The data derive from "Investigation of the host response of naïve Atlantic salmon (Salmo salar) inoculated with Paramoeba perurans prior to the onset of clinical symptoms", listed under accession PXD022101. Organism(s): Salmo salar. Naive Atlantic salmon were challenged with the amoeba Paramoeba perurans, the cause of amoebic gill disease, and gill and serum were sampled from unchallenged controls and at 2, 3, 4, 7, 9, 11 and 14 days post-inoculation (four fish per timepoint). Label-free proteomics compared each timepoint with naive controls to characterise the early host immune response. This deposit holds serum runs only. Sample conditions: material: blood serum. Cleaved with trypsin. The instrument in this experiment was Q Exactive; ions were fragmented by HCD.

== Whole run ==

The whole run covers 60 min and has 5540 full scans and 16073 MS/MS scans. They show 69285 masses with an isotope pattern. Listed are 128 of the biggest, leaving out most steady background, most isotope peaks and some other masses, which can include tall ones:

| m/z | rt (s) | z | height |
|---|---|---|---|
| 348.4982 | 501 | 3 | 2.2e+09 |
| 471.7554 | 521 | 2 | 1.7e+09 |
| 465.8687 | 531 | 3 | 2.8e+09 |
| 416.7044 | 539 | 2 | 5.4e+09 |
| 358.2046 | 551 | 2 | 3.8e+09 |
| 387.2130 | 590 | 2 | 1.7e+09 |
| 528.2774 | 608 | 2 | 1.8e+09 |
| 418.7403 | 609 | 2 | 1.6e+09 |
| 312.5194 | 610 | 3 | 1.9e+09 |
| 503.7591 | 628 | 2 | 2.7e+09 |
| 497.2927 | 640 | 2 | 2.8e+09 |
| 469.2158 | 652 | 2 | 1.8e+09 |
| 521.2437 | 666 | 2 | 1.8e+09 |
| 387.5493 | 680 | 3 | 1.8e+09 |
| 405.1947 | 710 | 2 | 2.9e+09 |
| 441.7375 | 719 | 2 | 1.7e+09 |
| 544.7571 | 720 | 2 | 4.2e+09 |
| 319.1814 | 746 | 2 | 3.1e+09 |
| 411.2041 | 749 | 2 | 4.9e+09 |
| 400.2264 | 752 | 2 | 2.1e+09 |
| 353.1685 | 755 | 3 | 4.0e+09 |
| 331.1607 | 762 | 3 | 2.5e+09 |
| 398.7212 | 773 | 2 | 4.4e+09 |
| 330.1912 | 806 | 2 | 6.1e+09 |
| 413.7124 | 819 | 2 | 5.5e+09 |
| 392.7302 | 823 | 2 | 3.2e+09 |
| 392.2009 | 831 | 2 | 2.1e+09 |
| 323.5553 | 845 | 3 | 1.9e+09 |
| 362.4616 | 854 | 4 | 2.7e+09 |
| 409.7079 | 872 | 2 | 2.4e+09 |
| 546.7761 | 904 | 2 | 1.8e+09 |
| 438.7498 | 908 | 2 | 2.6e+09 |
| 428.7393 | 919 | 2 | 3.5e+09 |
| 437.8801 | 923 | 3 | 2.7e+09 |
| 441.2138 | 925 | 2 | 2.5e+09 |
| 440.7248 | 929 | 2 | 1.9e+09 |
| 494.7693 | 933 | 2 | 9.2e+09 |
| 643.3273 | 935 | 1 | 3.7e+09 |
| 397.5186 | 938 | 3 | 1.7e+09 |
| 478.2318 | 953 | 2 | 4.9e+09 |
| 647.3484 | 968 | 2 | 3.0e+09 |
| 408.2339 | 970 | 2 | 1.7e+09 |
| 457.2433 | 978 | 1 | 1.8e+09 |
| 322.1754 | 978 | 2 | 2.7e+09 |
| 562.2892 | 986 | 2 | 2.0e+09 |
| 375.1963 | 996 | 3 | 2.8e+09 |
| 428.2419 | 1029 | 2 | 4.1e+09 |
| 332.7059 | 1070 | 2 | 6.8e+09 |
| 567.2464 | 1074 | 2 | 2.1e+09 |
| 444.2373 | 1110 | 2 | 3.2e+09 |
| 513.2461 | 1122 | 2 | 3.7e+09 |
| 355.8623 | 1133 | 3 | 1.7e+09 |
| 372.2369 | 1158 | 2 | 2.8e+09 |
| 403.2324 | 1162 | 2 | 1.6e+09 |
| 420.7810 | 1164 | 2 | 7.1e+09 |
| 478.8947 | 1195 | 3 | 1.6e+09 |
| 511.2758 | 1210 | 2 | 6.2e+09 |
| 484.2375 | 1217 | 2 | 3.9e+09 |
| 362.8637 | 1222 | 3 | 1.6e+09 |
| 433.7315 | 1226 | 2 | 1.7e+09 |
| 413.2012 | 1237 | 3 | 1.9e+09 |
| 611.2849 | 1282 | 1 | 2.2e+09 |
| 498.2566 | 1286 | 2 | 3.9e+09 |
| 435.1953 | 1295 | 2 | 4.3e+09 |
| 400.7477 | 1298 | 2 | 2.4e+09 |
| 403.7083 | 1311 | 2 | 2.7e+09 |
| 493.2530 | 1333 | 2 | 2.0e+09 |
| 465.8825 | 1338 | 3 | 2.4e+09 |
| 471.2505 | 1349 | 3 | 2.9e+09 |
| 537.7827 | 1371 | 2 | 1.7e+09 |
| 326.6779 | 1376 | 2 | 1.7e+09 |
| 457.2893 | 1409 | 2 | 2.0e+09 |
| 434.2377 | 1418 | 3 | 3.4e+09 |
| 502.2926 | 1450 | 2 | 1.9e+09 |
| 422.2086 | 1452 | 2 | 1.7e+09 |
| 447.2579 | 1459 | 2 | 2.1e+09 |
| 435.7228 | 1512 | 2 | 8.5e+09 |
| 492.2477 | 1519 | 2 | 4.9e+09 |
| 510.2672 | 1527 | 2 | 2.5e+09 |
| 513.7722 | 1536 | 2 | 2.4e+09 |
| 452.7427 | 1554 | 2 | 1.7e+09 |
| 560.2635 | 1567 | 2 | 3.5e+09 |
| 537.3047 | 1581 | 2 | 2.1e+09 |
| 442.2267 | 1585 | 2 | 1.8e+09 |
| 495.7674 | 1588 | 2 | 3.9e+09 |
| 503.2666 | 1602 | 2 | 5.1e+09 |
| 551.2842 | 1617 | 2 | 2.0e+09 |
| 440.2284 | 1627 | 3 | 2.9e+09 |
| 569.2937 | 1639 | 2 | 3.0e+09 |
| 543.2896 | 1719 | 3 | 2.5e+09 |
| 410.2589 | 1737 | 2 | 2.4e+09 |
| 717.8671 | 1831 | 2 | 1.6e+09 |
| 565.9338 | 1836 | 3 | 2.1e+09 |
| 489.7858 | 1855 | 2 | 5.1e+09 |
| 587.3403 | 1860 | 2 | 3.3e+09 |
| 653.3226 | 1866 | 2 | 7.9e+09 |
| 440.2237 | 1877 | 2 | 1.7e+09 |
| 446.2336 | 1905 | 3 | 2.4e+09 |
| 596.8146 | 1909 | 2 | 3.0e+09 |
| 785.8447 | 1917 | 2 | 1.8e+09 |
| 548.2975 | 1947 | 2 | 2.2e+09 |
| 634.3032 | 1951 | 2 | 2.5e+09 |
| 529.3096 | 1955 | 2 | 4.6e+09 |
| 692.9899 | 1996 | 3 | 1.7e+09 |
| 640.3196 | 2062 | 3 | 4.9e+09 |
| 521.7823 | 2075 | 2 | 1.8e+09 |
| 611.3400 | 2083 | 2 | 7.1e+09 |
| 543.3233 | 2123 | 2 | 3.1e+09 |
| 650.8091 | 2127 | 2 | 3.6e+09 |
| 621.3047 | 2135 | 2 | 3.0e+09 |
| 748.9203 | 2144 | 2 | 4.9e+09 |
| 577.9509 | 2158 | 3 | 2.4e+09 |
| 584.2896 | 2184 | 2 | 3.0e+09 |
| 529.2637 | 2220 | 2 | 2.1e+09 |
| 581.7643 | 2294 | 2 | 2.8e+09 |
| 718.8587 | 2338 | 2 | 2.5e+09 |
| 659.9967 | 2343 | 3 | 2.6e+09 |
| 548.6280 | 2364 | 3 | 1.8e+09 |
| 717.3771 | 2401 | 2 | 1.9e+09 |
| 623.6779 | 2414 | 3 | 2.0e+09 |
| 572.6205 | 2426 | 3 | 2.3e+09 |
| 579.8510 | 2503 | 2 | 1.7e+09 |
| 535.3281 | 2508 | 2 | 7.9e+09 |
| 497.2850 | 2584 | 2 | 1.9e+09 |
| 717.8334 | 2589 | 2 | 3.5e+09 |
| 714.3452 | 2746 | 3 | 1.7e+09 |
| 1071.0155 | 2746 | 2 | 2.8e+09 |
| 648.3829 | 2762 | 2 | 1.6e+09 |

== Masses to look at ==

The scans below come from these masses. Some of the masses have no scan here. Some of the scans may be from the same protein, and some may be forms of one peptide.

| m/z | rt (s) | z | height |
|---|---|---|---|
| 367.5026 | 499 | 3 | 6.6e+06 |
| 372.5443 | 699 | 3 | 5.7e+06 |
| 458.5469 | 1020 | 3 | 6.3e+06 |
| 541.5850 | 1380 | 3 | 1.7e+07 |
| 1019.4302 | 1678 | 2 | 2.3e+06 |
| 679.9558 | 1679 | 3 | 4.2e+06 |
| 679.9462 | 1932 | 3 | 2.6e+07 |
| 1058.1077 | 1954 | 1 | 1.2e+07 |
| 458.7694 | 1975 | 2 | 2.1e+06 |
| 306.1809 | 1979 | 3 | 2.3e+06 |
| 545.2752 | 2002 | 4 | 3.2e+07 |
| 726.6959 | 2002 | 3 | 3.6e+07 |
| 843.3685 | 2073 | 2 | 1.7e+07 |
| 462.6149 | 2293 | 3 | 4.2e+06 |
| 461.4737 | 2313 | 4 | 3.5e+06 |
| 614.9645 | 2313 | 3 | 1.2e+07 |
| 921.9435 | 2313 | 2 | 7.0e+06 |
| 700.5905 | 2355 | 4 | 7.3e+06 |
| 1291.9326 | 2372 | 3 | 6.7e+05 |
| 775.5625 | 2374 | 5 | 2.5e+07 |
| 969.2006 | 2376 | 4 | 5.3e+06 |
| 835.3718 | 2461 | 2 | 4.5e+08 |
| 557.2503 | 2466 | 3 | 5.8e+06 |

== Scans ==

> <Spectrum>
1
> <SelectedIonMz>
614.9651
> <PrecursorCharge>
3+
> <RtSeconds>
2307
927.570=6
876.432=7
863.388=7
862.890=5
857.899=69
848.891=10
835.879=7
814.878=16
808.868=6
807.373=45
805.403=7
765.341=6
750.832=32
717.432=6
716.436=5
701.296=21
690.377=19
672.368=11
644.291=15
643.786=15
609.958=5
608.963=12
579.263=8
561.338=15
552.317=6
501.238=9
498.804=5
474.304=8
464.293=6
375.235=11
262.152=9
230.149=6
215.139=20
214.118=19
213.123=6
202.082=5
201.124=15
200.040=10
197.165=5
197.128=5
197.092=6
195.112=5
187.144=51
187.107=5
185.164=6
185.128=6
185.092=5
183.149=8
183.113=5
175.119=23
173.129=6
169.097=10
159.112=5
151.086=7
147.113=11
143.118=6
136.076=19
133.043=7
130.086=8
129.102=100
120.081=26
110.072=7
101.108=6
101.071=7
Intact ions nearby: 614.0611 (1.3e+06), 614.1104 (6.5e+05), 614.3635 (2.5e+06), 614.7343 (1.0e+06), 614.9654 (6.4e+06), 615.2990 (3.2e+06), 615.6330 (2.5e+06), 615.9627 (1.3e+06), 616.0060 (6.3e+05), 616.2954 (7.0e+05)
Top candidate: KTLVDEVC[Carbamidomethyl]ADESVLSR, carrying a sodium ion in place of a proton (+21.982 Da) at an undetermined site - 90%
Protein: Albumin 2 (alb2, Q03156) (or a close relative)
Interpreted peaks:
* 101.108 = a1
* 133.043 = imm C(cam)
* 175.119 = y1
* 213.123 = b2-NH3
* 230.149 = b2
* 262.152 = y2
* 375.235 = y3
* 474.304 = y4
* 561.338 = y5
* 608.963 = parent-H2O+++
* 643.786 = y11++
* 644.291 = y11++ isotope
* 672.368 = y6-H2O
* 690.377 = y6
* 701.296 = y12++
* 750.832 = y13++
* 805.403 = y7
* 807.373 = y14++
* 848.891 = y15-H2O++
* 857.899 = y15++
* 876.432 = y8

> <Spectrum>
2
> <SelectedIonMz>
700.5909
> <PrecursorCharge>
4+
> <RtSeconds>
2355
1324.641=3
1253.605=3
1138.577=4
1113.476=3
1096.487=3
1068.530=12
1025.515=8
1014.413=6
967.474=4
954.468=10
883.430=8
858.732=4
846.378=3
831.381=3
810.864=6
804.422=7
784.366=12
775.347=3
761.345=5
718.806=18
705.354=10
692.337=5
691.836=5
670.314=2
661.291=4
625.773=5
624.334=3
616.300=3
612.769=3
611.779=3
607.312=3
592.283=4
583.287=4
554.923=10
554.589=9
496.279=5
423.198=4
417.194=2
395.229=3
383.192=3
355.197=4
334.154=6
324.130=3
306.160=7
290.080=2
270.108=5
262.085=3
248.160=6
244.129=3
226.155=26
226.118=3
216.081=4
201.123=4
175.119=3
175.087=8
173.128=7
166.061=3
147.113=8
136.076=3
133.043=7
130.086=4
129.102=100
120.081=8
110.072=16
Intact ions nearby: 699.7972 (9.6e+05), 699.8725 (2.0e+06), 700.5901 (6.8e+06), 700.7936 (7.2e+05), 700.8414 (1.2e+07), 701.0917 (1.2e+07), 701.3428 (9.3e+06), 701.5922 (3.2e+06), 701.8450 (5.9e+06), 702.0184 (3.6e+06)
Top candidate: PKPDGLSEHYDVHADIAAVC[Carbamidomethyl]QTFTK - 99%
Protein: Albumin 2 (alb2, Q03156)
Interpreted peaks:
* 110.072 = imm H
* 120.081 = imm F
* 129.102 = y1-H2O
* 130.086 = y1-NH3
* 133.043 = imm C(cam)
* 136.076 = imm Y
* 147.113 = y1
* 226.155 = b2
* 248.160 = y2
* 270.108 = internal-PDG
* 324.130 = internal-HAD
* 383.192 = internal-PDGL
* 395.229 = y3
* 423.198 = internal-DVHA
* 496.279 = y4
* 554.589 = b15+++
* 554.923 = b15+++ isotope
* 592.283 = b16+++
* 607.312 = y5-NH3
* 611.779 = b11-NH3++
* 624.334 = y5
* 784.366 = y6
* 831.381 = b15++
* 858.732 = y23+++
* 883.430 = y7
* 954.468 = y8
* 1025.515 = y9
* 1138.577 = y10
* 1253.605 = y11
* 1324.641 = y12

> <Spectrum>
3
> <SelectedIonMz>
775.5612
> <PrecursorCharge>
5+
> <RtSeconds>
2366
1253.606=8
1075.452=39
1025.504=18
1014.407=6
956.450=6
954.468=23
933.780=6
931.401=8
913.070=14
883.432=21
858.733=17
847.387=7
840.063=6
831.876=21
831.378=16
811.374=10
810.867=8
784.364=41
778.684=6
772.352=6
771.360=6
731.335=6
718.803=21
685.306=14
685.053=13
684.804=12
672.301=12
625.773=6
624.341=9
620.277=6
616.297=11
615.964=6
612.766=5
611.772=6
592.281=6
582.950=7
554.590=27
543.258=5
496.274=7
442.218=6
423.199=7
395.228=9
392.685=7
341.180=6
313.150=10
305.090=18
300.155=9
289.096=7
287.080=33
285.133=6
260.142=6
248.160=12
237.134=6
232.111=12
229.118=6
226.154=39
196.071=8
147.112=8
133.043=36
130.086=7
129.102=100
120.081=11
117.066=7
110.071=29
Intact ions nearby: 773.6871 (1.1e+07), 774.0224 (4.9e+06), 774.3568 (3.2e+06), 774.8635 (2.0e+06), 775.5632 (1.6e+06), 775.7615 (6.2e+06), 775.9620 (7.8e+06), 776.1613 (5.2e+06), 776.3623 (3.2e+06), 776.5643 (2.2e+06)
Relative to scan 2, the neutral mass is about 1074.44 Da heavier. Shared peaks include scan 2's y3, y4, y6, y7, y8, y9, y11 and y23+++.
Top candidate: GSC[Carbamidomethyl]VEAMKPDPKPDGLSEHYDVHADIAAVC[Carbamidomethyl]QTFTK - 90%
Protein: Albumin 2 (alb2, Q03156)
Interpreted peaks:
* 110.071 = imm H
* 117.066 = a2
* 120.081 = imm F
* 129.102 = y1-H2O
* 130.086 = y1-NH3
* 133.043 = imm C(cam)
* 147.112 = y1
* 248.160 = y2
* 287.080 = b3-H2O
* 300.155 = internal-VEA
* 305.090 = b3
* 341.180 = internal-KPD
* 392.685 = y6++
* 395.228 = y3
* 423.199 = internal-DVHA
* 442.218 = y7++
* 496.274 = y4
* 731.335 = y19+++
* 784.364 = y6
* 858.733 = y23+++
* 883.432 = y7
* 933.780 = y25+++
* 954.468 = y8
* 1025.504 = y9
* 1075.452 = b10
* 1253.606 = y11

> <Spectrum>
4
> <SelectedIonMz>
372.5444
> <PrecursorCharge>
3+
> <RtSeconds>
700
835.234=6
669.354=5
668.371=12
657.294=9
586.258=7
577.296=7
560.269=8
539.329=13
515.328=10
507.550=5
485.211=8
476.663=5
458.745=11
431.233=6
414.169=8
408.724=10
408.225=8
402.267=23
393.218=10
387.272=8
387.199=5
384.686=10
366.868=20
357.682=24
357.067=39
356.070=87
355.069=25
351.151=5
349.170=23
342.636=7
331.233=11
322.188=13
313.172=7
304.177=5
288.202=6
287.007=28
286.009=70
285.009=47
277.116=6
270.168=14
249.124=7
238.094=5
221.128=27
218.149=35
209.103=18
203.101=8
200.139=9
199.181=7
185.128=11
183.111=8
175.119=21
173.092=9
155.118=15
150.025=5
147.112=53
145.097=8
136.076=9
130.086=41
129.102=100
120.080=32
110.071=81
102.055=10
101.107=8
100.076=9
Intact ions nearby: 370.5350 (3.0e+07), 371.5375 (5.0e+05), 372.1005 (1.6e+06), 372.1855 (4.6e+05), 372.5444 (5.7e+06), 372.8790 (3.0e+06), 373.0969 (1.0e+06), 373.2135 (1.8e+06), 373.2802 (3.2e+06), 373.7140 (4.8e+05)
Top candidate: KATFQ[Deamidated]HAIAK - 98%
Protein: Albumin 2 (alb2, Q03156)
Interpreted peaks:
* 101.107 = a1
* 110.071 = imm H
* 120.080 = imm F
* 129.102 = y1-H2O
* 130.086 = y1-NH3
* 147.112 = y1
* 183.111 = b2-NH3
* 200.139 = b2
* 218.149 = y2
* 270.168 = y5++
* 322.188 = internal-HAI
* 331.233 = y3
* 349.170 = b6-NH3++
* 357.682 = b6++
* 366.868 = parent-NH3+++
* 384.686 = b7-NH3++
* 402.267 = y4
* 408.225 = y7++
* 458.745 = y8++
* 485.211 = internal-FQ[Deamidated]HA
* 539.329 = y5
* 560.269 = b5-NH3
* 577.296 = b5
* 668.371 = y6

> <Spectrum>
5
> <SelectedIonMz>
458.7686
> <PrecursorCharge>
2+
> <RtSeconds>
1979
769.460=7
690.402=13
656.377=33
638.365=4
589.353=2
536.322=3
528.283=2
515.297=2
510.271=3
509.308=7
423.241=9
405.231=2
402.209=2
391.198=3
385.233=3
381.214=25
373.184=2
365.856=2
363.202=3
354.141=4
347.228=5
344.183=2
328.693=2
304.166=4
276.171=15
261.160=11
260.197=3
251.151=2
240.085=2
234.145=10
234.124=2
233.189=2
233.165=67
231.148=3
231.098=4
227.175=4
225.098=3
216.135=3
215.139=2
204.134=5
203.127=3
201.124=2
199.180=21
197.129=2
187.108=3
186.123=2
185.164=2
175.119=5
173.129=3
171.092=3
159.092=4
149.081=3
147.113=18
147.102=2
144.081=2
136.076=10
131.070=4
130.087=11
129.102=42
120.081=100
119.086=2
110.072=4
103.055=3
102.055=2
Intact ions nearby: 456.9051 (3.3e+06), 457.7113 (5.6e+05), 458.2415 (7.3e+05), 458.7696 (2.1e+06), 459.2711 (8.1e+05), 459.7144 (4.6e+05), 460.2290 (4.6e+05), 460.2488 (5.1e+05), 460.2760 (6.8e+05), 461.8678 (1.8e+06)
Top candidate: FIFKFSK - 99%
Protein: Albumin 2 (alb2, Q03156) (or a close relative)
Interpreted peaks:
* 120.081 = imm F
* 129.102 = y1-H2O
* 130.087 = y1-NH3
* 147.113 = y1
* 216.135 = y2-H2O
* 233.165 = a2
* 234.145 = y2
* 261.160 = b2
* 276.171 = internal-FK
* 328.693 = y5++
* 363.202 = y3-H2O
* 381.214 = y3
* 385.233 = y6++
* 423.241 = internal-FKF
* 509.308 = y4
* 510.271 = internal-FKFS
* 536.322 = b4
* 638.365 = y5-H2O
* 656.377 = y5
* 769.460 = y6

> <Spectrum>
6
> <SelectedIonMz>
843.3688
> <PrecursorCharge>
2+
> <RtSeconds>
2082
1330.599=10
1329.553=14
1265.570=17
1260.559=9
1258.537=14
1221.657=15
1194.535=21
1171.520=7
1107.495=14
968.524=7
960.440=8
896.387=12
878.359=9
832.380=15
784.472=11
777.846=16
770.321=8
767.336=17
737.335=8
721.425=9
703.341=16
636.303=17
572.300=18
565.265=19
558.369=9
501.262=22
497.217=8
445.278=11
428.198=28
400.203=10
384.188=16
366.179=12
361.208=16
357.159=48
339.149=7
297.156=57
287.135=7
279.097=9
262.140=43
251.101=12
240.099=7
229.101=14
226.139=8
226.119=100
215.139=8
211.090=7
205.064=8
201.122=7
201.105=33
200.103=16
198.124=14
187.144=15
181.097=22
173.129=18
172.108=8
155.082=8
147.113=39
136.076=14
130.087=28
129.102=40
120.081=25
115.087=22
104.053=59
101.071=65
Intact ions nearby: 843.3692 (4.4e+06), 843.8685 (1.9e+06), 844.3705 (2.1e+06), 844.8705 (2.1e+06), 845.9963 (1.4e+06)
Top candidate: MPQASFQEMAGM[Oxidation]VDK - 99%
Protein: Albumin 2 (alb2, Q03156)
Interpreted peaks:
* 101.071 = imm Q
* 104.053 = imm M
* 120.081 = imm F
* 129.102 = y1-H2O
* 130.087 = y1-NH3
* 147.113 = y1
* 201.105 = a2
* 211.090 = b2-H2O
* 229.101 = b2
* 262.140 = y2
* 287.135 = internal-QAS
* 297.156 = internal-PQA
* 339.149 = b3-H2O
* 357.159 = b3
* 361.208 = y3
* 384.188 = internal-PQAS
* 400.203 = a4
* 428.198 = b4
* 497.217 = b5-H2O
* 565.265 = y5
* 572.300 = y6-CH4SO
* 636.303 = y6
* 703.341 = y7-CH4SO
* 767.336 = y7
* 777.846 = y14++
* 896.387 = y8
* 960.440 = y9-CH4SO
* 1171.520 = y10
* 1258.537 = y11

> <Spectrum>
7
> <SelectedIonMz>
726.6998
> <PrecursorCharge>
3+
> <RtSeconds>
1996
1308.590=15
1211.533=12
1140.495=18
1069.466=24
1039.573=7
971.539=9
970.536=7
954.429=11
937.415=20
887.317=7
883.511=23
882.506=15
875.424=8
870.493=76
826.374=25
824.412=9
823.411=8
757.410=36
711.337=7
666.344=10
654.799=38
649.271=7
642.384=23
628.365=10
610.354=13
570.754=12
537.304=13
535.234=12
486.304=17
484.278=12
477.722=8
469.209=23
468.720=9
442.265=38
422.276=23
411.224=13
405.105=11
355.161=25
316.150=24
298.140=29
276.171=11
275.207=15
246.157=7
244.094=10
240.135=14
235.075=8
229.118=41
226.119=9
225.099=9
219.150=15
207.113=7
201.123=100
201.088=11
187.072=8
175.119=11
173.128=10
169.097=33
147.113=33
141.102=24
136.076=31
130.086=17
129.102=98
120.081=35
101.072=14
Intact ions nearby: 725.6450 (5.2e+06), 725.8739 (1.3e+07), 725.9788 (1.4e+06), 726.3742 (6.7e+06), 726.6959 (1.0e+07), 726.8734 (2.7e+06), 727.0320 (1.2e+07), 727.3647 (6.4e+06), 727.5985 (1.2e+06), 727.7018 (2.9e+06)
Top candidate: DLSLKAELPAADQC[Carbamidomethyl]EDFKK - 90%
Protein: Albumin 2 (alb2, Q03156) (or a close relative)
Interpreted peaks:
* 101.072 = imm Q
* 120.081 = imm F
* 129.102 = y1-H2O
* 130.086 = y1-NH3
* 141.102 = internal-PA-CO
* 147.113 = y1
* 169.097 = internal-PA
* 187.072 = internal-AD
* 201.088 = internal-AE
* 201.123 = a2
* 229.118 = b2
* 240.135 = internal-PAA
* 244.094 = internal-DQ
* 275.207 = y2
* 276.171 = internal-FK
* 298.140 = b3-H2O
* 316.150 = b3
* 355.161 = internal-PAAD
* 405.105 = internal-C[Carbamidomethyl]ED
* 411.224 = b4-H2O
* 422.276 = y3
* 442.265 = internal-LKAE
* 468.720 = y7-H2O++
* 469.209 = y7-NH3++
* 477.722 = y7++
* 484.278 = b9++
* 535.234 = y8++
* 537.304 = y4
* 570.754 = y9++
* 610.354 = b6-H2O
* 628.365 = b6
* 654.799 = y11++
* 666.344 = y5
* 711.337 = y12++
* 757.410 = b7
* 826.374 = y6
* 870.493 = b8
* 875.424 = y15++
* 937.415 = y7-NH3
* 954.429 = y7
* 1069.466 = y8
* 1140.495 = y9
* 1211.533 = y10
* 1308.590 = y11

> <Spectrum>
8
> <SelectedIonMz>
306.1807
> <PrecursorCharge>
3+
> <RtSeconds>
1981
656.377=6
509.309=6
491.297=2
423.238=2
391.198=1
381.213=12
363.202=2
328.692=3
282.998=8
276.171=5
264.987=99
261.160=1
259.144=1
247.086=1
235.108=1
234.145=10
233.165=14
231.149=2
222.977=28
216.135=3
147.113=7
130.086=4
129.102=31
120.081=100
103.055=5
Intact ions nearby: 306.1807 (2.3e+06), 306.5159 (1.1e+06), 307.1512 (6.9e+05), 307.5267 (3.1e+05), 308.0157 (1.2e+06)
The same neutral mass as scan 5, in a different charge state and at about the same time. Recurring here: that scan's b2, y1, y2, y3, y4, y5 and y5++.
Top candidate: FIFKFSK - 99%
Protein: Albumin 2 (alb2, Q03156) (or a close relative)
Interpreted peaks:
* 120.081 = imm F
* 129.102 = y1-H2O
* 130.086 = y1-NH3
* 147.113 = y1
* 216.135 = y2-H2O
* 233.165 = a2
* 234.145 = y2
* 235.108 = internal-FS
* 261.160 = b2
* 276.171 = internal-FK
* 328.692 = y5++
* 363.202 = y3-H2O
* 381.213 = y3
* 423.238 = internal-FKF
* 491.297 = y4-H2O
* 509.309 = y4
* 656.377 = y5

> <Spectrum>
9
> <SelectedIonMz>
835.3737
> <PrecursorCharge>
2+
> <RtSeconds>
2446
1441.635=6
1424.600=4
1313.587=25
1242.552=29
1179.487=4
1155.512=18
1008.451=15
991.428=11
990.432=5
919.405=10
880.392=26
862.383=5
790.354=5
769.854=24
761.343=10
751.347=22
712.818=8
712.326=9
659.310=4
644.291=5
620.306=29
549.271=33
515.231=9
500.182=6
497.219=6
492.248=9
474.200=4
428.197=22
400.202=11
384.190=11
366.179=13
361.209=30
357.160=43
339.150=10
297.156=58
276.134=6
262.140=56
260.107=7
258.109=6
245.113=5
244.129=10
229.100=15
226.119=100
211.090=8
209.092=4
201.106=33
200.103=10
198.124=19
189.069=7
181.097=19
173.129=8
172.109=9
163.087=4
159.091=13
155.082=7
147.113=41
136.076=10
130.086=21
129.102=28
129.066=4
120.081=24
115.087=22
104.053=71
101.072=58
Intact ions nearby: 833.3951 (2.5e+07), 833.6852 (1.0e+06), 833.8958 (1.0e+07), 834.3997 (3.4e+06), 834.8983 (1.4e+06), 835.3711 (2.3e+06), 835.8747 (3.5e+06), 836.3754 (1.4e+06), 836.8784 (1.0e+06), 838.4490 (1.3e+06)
Compared with scan 6, this peptide measures about 15.99 Da lighter. Shared peaks include that scan's b2, b3, b4, y1, y2 and y3. Shifted by that mass: scan 6's y5 to 549.271, y6 to 620.306, y7 to 751.347, y8 to 880.392, y10 to 1155.512.
Top candidate: MPQASFQEMAGMVDK - 99%
Protein: Albumin 2 (alb2, Q03156)
Interpreted peaks:
* 101.072 = imm Q
* 104.053 = imm M
* 120.081 = imm F
* 129.066 = internal-AG
* 129.102 = y1-H2O
* 130.086 = y1-NH3
* 147.113 = y1
* 172.109 = internal-QA-CO
* 189.069 = internal-GM
* 198.124 = internal-PQ-CO
* 200.103 = internal-QA
* 201.106 = a2
* 211.090 = b2-H2O
* 226.119 = internal-PQ
* 229.100 = b2
* 244.129 = y2-H2O
* 245.113 = y2-NH3
* 258.109 = internal-QE
* 260.107 = internal-MAG
* 262.140 = y2
* 276.134 = internal-FQ
* 297.156 = internal-PQA
* 339.150 = b3-H2O
* 357.160 = b3
* 361.209 = y3
* 384.190 = internal-PQAS
* 400.202 = a4
* 428.197 = b4
* 492.248 = y4
* 497.219 = b5-H2O
* 515.231 = b5
* 549.271 = y5
* 620.306 = y6
* 644.291 = b6-H2O
* 712.326 = y13-H2O++
* 712.818 = y13-NH3++
* 751.347 = y7
* 761.343 = y14-NH3++
* 769.854 = y14++
* 790.354 = b7
* 862.383 = y8-H2O
* 880.392 = y8
* 919.405 = b8
* 990.432 = y9-H2O
* 991.428 = y9-NH3
* 1008.451 = y9
* 1155.512 = y10
* 1242.552 = y11
* 1313.587 = y12
* 1441.635 = y13

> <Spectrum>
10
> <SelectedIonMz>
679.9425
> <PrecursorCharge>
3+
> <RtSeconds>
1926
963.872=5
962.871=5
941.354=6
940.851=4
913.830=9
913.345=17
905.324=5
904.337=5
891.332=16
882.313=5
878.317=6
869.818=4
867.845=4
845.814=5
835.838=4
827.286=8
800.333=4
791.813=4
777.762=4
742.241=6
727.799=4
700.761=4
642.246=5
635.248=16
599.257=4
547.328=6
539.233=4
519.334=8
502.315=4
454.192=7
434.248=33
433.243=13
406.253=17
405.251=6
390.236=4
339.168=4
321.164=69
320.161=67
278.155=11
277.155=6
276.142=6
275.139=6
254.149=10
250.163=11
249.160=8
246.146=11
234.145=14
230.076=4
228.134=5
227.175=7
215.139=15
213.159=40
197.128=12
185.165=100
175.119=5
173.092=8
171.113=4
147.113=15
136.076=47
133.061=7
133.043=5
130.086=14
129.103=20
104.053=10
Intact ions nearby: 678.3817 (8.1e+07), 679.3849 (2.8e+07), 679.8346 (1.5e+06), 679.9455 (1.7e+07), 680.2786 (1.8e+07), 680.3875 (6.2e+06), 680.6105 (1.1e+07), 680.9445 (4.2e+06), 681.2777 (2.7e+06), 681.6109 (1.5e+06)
Top candidate: IVATVAPC[Carbamidomethyl]C[Carbamidomethyl]SGDMVTC[Carbamidomethyl]MK + a calcium ion in place of two protons (+37.947 Da) (site open) - 40%
Protein: Albumin 2 (alb2, Q03156) (or a close relative), if the peptide is right
Interpreted peaks:
* 104.053 = imm M
* 129.103 = y1-H2O
* 130.086 = y1-NH3
* 133.043 = imm C(cam)
* 147.113 = y1
* 185.165 = a2
* 213.159 = b2
* 278.155 = y2
* 539.233 = y4
* 642.246 = y17+++
* 742.241 = y12++
* 777.762 = y13++
* 827.286 = y14++
* 904.337 = y16-H2O++
* 913.345 = y16++
* 962.871 = y17++

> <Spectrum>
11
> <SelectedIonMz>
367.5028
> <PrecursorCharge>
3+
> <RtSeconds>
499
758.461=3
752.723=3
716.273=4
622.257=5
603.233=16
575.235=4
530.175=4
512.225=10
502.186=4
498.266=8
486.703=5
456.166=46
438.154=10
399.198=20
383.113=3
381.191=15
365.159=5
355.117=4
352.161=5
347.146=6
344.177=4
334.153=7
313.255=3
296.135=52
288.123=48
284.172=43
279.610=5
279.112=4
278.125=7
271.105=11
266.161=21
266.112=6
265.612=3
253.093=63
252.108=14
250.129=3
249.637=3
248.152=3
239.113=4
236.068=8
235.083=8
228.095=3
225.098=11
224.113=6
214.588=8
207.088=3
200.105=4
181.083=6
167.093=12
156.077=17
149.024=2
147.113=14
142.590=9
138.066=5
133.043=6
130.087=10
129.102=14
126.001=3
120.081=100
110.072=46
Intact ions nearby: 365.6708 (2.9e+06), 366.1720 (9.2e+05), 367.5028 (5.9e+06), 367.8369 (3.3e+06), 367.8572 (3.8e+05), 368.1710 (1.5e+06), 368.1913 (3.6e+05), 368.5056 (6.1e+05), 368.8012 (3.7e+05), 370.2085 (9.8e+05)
Top candidate: [Carbamidomethyl]-THC[Carbamidomethyl]FVDHK - 40%; else TH[Carbamidomethyl]C[Carbamidomethyl]FVDHK - 35%
Protein: Albumin 2 (alb2, Q03156) (or a close relative), if the peptide is right
Interpreted peaks for the first candidate:
* 110.072 = imm H
* 120.081 = imm F
* 129.102 = y1-H2O
* 130.087 = y1-NH3
* 133.043 = imm C(cam)
* 142.590 = y2++
* 147.113 = y1
* 200.105 = y3++
* 225.098 = internal-DH-CO
* 249.637 = y4++
* 253.093 = internal-DH
* 266.161 = y2-H2O
* 278.125 = b2-H2O
* 284.172 = y2
* 296.135 = b2
* 352.161 = internal-VDH
* 381.191 = y3-H2O
* 399.198 = y3
* 438.154 = b3-H2O
* 456.166 = b3
* 498.266 = y4
* 575.235 = a4
* 603.233 = b4

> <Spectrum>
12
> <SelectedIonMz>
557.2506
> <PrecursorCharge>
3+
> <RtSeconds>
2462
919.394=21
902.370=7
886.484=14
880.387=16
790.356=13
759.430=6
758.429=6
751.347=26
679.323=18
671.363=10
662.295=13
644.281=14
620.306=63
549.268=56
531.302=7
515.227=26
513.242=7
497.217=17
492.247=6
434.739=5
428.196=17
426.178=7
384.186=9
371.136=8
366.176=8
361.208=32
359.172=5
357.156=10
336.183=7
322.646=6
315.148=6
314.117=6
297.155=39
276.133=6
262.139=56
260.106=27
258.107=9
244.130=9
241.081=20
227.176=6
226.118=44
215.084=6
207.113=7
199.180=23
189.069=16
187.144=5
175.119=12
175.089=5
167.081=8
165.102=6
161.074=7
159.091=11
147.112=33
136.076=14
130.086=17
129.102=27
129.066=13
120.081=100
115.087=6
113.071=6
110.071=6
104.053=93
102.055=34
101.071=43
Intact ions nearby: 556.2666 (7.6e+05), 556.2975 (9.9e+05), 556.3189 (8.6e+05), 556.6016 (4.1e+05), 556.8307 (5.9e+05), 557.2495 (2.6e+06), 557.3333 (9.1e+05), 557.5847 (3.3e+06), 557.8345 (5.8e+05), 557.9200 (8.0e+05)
The same neutral mass as scan 9, in a different charge state and at about the same time. The peaks in common include that scan's y1, y2, y3, y4, y5, y6, y7 and y8.
Top candidate: MPQASFQEMAGMVDK - 98%
Protein: Albumin 2 (alb2, Q03156)
Interpreted peaks:
* 101.071 = imm Q
* 102.055 = imm E
* 104.053 = imm M
* 120.081 = imm F
* 129.066 = internal-AG
* 129.102 = y1-H2O
* 130.086 = y1-NH3
* 147.112 = y1
* 161.074 = internal-GM-CO
* 189.069 = internal-GM
* 226.118 = internal-PQ
* 244.130 = y2-H2O
* 258.107 = internal-QE
* 260.106 = internal-MAG
* 262.139 = y2
* 276.133 = internal-FQ
* 297.155 = internal-PQA
* 357.156 = b3
* 359.172 = internal-AGMV
* 361.208 = y3
* 384.186 = internal-PQAS
* 428.196 = b4
* 492.247 = y4
* 497.217 = b5-H2O
* 515.227 = b5
* 549.268 = y5
* 620.306 = y6
* 644.281 = b6-H2O
* 662.295 = b6
* 751.347 = y7
* 790.356 = b7
* 880.387 = y8
* 902.370 = b8-NH3
* 919.394 = b8

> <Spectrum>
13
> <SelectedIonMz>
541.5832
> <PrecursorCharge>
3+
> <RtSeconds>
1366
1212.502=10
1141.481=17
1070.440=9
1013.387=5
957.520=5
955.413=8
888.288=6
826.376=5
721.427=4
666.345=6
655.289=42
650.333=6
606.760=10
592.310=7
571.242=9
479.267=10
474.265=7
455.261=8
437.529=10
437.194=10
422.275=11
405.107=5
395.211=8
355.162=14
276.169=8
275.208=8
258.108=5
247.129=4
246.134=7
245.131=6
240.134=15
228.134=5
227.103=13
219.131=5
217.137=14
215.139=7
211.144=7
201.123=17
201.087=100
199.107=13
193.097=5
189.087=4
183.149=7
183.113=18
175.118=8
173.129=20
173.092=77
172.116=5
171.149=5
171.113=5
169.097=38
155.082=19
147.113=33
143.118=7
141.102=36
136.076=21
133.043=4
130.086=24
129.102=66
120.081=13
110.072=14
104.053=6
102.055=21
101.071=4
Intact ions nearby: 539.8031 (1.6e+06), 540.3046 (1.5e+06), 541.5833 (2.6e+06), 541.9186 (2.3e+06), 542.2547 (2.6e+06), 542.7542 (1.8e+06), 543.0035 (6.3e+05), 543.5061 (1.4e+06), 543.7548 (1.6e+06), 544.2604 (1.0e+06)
Compared with scan 7, the neutral mass is about 555.35 Da lighter. Recurring here: scan 7's y1, y2, y3, y5 and y6.
Top candidate: AELPAADQ[Deamidated]C[Carbamidomethyl]EDFKK - 99%
Protein: Albumin 2 (alb2, Q03156) (or a close relative)
Interpreted peaks:
* 102.055 = imm E
* 120.081 = imm F
* 129.102 = y1-H2O
* 130.086 = y1-NH3
* 133.043 = imm C(cam)
* 141.102 = internal-PA-CO
* 147.113 = y1
* 169.097 = internal-PA
* 173.092 = a2
* 183.149 = internal-LP-CO
* 201.087 = b2
* 211.144 = internal-LP
* 240.134 = internal-PAA
* 258.108 = internal-AAD
* 275.208 = y2
* 276.169 = internal-FK
* 355.162 = internal-PAAD
* 405.107 = internal-DQ[Deamidated]C[Carbamidomethyl]
* 422.275 = y3
* 437.194 = y11+++
* 437.529 = y11+++ isotope
* 571.242 = y9++
* 606.760 = y10++
* 655.289 = y11++
* 666.345 = y5
* 826.376 = y6
* 955.413 = y7
* 1070.440 = y8
* 1141.481 = y9

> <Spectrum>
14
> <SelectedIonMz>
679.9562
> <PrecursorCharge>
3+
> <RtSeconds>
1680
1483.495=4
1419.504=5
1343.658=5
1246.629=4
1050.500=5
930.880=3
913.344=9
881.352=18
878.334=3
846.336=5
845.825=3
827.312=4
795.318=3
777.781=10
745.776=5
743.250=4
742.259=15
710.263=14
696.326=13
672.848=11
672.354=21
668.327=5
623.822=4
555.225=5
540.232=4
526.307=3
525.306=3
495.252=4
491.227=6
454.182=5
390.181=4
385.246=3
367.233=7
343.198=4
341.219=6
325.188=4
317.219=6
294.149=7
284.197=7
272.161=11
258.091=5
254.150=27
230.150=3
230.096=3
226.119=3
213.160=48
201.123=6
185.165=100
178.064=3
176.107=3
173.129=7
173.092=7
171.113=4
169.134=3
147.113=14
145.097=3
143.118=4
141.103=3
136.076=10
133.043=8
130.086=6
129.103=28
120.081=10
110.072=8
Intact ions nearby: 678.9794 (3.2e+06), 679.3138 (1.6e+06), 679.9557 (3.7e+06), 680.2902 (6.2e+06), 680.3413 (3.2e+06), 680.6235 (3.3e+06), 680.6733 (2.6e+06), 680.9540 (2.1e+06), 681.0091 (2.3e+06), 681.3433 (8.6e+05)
Top candidate: IVATVAPC[Carbamidomethyl]C[Carbamidomethyl]SGDMVTC[Carbamidomethyl]M[Oxidation]K and a sodium ion in place of a proton (+21.982 Da), position not fixed by the fragments - 90%
Protein: Albumin 2 (alb2, Q03156) (or a close relative)
Interpreted peaks:
* 129.103 = y1-H2O
* 130.086 = y1-NH3
* 133.043 = imm C(cam)
* 143.118 = internal-VA-CO
* 145.097 = internal-AT-CO
* 147.113 = y1
* 171.113 = internal-VA
* 173.092 = internal-AT
* 173.129 = internal-TV-CO
* 185.165 = a2
* 201.123 = internal-TV
* 213.160 = b2
* 230.096 = internal-PC[Carbamidomethyl]-CO
* 230.150 = y2-CH4SO
* 254.150 = internal-VAT-H2O
* 258.091 = internal-PC[Carbamidomethyl]
* 272.161 = internal-VAT
* 284.197 = b3
* 294.149 = y2
* 343.198 = internal-ATVA
* 367.233 = b4-H2O
* 385.246 = b4
* 390.181 = y3-CH4SO
* 454.182 = y3
* 491.227 = y4-CH4SO
* 555.225 = y4
* 710.263 = y12-CH4SO++
* 742.259 = y12++
* 745.776 = y13-CH4SO++
* 777.781 = y13++
* 795.318 = y14-CH4SO++
* 827.312 = y14++
* 881.352 = y16-CH4SO++
* 913.344 = y16++
* 1483.495 = y12

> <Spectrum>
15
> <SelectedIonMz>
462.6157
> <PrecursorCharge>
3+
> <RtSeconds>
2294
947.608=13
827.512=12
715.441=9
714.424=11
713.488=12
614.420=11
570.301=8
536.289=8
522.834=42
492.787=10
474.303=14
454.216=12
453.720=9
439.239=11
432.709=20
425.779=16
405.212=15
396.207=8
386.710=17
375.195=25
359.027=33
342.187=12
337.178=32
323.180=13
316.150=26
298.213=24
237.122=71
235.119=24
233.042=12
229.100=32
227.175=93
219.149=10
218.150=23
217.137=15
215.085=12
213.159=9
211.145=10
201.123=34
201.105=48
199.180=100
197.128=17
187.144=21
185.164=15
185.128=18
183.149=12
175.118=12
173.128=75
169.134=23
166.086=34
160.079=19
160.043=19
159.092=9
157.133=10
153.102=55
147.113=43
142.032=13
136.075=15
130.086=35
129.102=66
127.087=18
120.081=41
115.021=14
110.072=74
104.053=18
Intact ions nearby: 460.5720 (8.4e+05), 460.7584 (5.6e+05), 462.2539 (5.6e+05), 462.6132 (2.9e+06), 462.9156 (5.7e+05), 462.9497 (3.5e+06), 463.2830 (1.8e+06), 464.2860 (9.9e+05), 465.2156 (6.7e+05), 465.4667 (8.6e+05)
Top candidate: PMLPPHVVLAIAK - 99%
Protein: Albumin 2 (alb2, Q03156) (or a close relative)
Interpreted peaks:
* 104.053 = imm M
* 110.072 = imm H
* 129.102 = y1-H2O
* 130.086 = y1-NH3
* 147.113 = y1
* 201.105 = a2
* 201.123 = y2-NH3
* 218.150 = y2
* 229.100 = b2
* 298.213 = internal-LAI
* 337.178 = b6++
* 342.187 = b3
* 386.710 = b7++
* 425.779 = y8++
* 439.239 = b4
* 474.303 = y9++
* 492.787 = b9++
* 522.834 = y10++
* 536.289 = b5
* 614.420 = y6
* 713.488 = y7
* 947.608 = y9

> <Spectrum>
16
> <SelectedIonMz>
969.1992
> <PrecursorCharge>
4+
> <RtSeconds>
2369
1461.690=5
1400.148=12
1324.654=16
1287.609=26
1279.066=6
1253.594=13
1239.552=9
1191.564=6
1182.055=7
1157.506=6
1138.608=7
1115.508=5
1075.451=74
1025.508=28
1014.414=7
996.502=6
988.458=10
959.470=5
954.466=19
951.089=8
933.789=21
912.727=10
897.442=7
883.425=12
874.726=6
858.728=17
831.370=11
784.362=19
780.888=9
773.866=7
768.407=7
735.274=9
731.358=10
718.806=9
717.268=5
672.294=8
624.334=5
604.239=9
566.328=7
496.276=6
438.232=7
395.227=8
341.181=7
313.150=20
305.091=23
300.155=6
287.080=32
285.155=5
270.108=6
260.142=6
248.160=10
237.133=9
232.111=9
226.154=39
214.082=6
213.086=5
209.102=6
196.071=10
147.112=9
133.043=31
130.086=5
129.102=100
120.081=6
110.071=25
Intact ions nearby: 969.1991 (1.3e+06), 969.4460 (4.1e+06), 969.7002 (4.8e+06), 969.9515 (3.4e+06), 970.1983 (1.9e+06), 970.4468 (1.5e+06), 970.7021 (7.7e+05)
Same neutral mass as scan 3, in a different charge state and at about the same time. Shared peaks include that scan's y3, y4, y6, y7, y8, y9, y23+++ and y25+++.
Top candidate: GSC[Carbamidomethyl]VEAMKPDPKPDGLSEHYDVHADIAAVC[Carbamidomethyl]QTFTK - 99%
Protein: Albumin 2 (alb2, Q03156)
Interpreted peaks:
* 110.071 = imm H
* 120.081 = imm F
* 129.102 = y1-H2O
* 130.086 = y1-NH3
* 133.043 = imm C(cam)
* 147.112 = y1
* 209.102 = internal-HA
* 213.086 = internal-PD
* 226.154 = internal-KP
* 237.133 = internal-VH
* 248.160 = y2
* 260.142 = internal-MK
* 270.108 = internal-PDG
* 287.080 = b3-H2O
* 300.155 = internal-VEA
* 305.091 = b3
* 341.181 = internal-KPD
* 395.227 = y3
* 438.232 = internal-KPDP
* 496.276 = y4
* 604.239 = b6
* 624.334 = y5
* 717.268 = b7-H2O
* 731.358 = y13++
* 735.274 = b7
* 780.888 = y14++
* 784.362 = y6
* 858.728 = y23+++
* 883.425 = y7
* 912.727 = b25+++
* 933.789 = y25+++
* 954.466 = y8
* 988.458 = y17++
* 1025.508 = y9
* 1075.451 = b10
* 1157.506 = b21++
* 1279.066 = y23-NH3++
* 1287.609 = y23++
* 1324.654 = y12
* 1461.690 = y13

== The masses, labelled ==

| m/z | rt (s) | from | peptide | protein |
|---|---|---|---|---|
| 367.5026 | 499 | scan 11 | [Carbamidomethyl]-THC[Carbamidomethyl]FVDHK (only a guess) | alb2 (or a close relative), if the peptide is right |
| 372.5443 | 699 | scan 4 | KATFQ[Deamidated]HAIAK | alb2 |
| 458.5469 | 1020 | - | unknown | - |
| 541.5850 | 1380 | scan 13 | AELPAADQ[Deamidated]C[Carbamidomethyl]EDFKK | alb2 (or a close relative) |
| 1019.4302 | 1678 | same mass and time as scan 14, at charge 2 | IVATVAPC[Carbamidomethyl]C[Carbamidomethyl]SGDMVTC[Carbamidomethyl]M[Oxidation]K with a sodium ion in place of a proton (+21.982 Da) (unlocalised) | alb2 (or a close relative) |
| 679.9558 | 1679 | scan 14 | IVATVAPC[Carbamidomethyl]C[Carbamidomethyl]SGDMVTC[Carbamidomethyl]M[Oxidation]K plus a sodium ion in place of a proton (+21.982 Da), site not determined | alb2 (or a close relative) |
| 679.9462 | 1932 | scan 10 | IVATVAPC[Carbamidomethyl]C[Carbamidomethyl]SGDMVTC[Carbamidomethyl]MK with a calcium ion in place of two protons (+37.947 Da) (unlocalised) (only a guess) | alb2 (or a close relative), if the peptide is right |
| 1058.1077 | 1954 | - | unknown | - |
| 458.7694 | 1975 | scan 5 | FIFKFSK | alb2 (or a close relative) |
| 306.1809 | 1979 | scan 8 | FIFKFSK | alb2 (or a close relative) |
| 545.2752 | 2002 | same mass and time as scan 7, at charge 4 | DLSLKAELPAADQC[Carbamidomethyl]EDFKK | alb2 (or a close relative) |
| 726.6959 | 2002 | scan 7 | DLSLKAELPAADQC[Carbamidomethyl]EDFKK | alb2 (or a close relative) |
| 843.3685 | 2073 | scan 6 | MPQASFQEMAGM[Oxidation]VDK | alb2 |
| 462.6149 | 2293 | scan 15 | PMLPPHVVLAIAK | alb2 (or a close relative) |
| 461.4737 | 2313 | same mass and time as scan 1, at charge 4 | KTLVDEVC[Carbamidomethyl]ADESVLSR with a sodium ion in place of a proton (+21.982 Da); the site is not settled | alb2 (or a close relative) |
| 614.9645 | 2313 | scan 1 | KTLVDEVC[Carbamidomethyl]ADESVLSR with a sodium ion in place of a proton (+21.982 Da) (unlocalised) | alb2 (or a close relative) |
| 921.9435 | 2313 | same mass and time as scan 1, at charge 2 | KTLVDEVC[Carbamidomethyl]ADESVLSR, carrying a sodium ion in place of a proton (+21.982 Da) at an undetermined site | alb2 (or a close relative) |
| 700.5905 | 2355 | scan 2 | PKPDGLSEHYDVHADIAAVC[Carbamidomethyl]QTFTK | alb2 |
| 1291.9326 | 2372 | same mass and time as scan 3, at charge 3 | GSC[Carbamidomethyl]VEAMKPDPKPDGLSEHYDVHADIAAVC[Carbamidomethyl]QTFTK | alb2 |
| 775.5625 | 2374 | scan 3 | GSC[Carbamidomethyl]VEAMKPDPKPDGLSEHYDVHADIAAVC[Carbamidomethyl]QTFTK | alb2 |
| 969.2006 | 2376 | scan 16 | GSC[Carbamidomethyl]VEAMKPDPKPDGLSEHYDVHADIAAVC[Carbamidomethyl]QTFTK | alb2 |
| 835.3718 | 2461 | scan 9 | MPQASFQEMAGMVDK | alb2 |
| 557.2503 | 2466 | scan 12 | MPQASFQEMAGMVDK | alb2 |

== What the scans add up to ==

- Scans 1, 2, 3, 4, 5, 6, 7, 8, 9, 12, 13, 14, 15 and 16: 10 peptides of Albumin 2 (alb2, Q03156). These scans cover residues 129-147, 156-162, 165-177, 200-209, 241-273, 276-291 and 307-341 of its 608 residues. 6 of the peptides could also come from a close relative. Scans 10 and 11 may belong here too.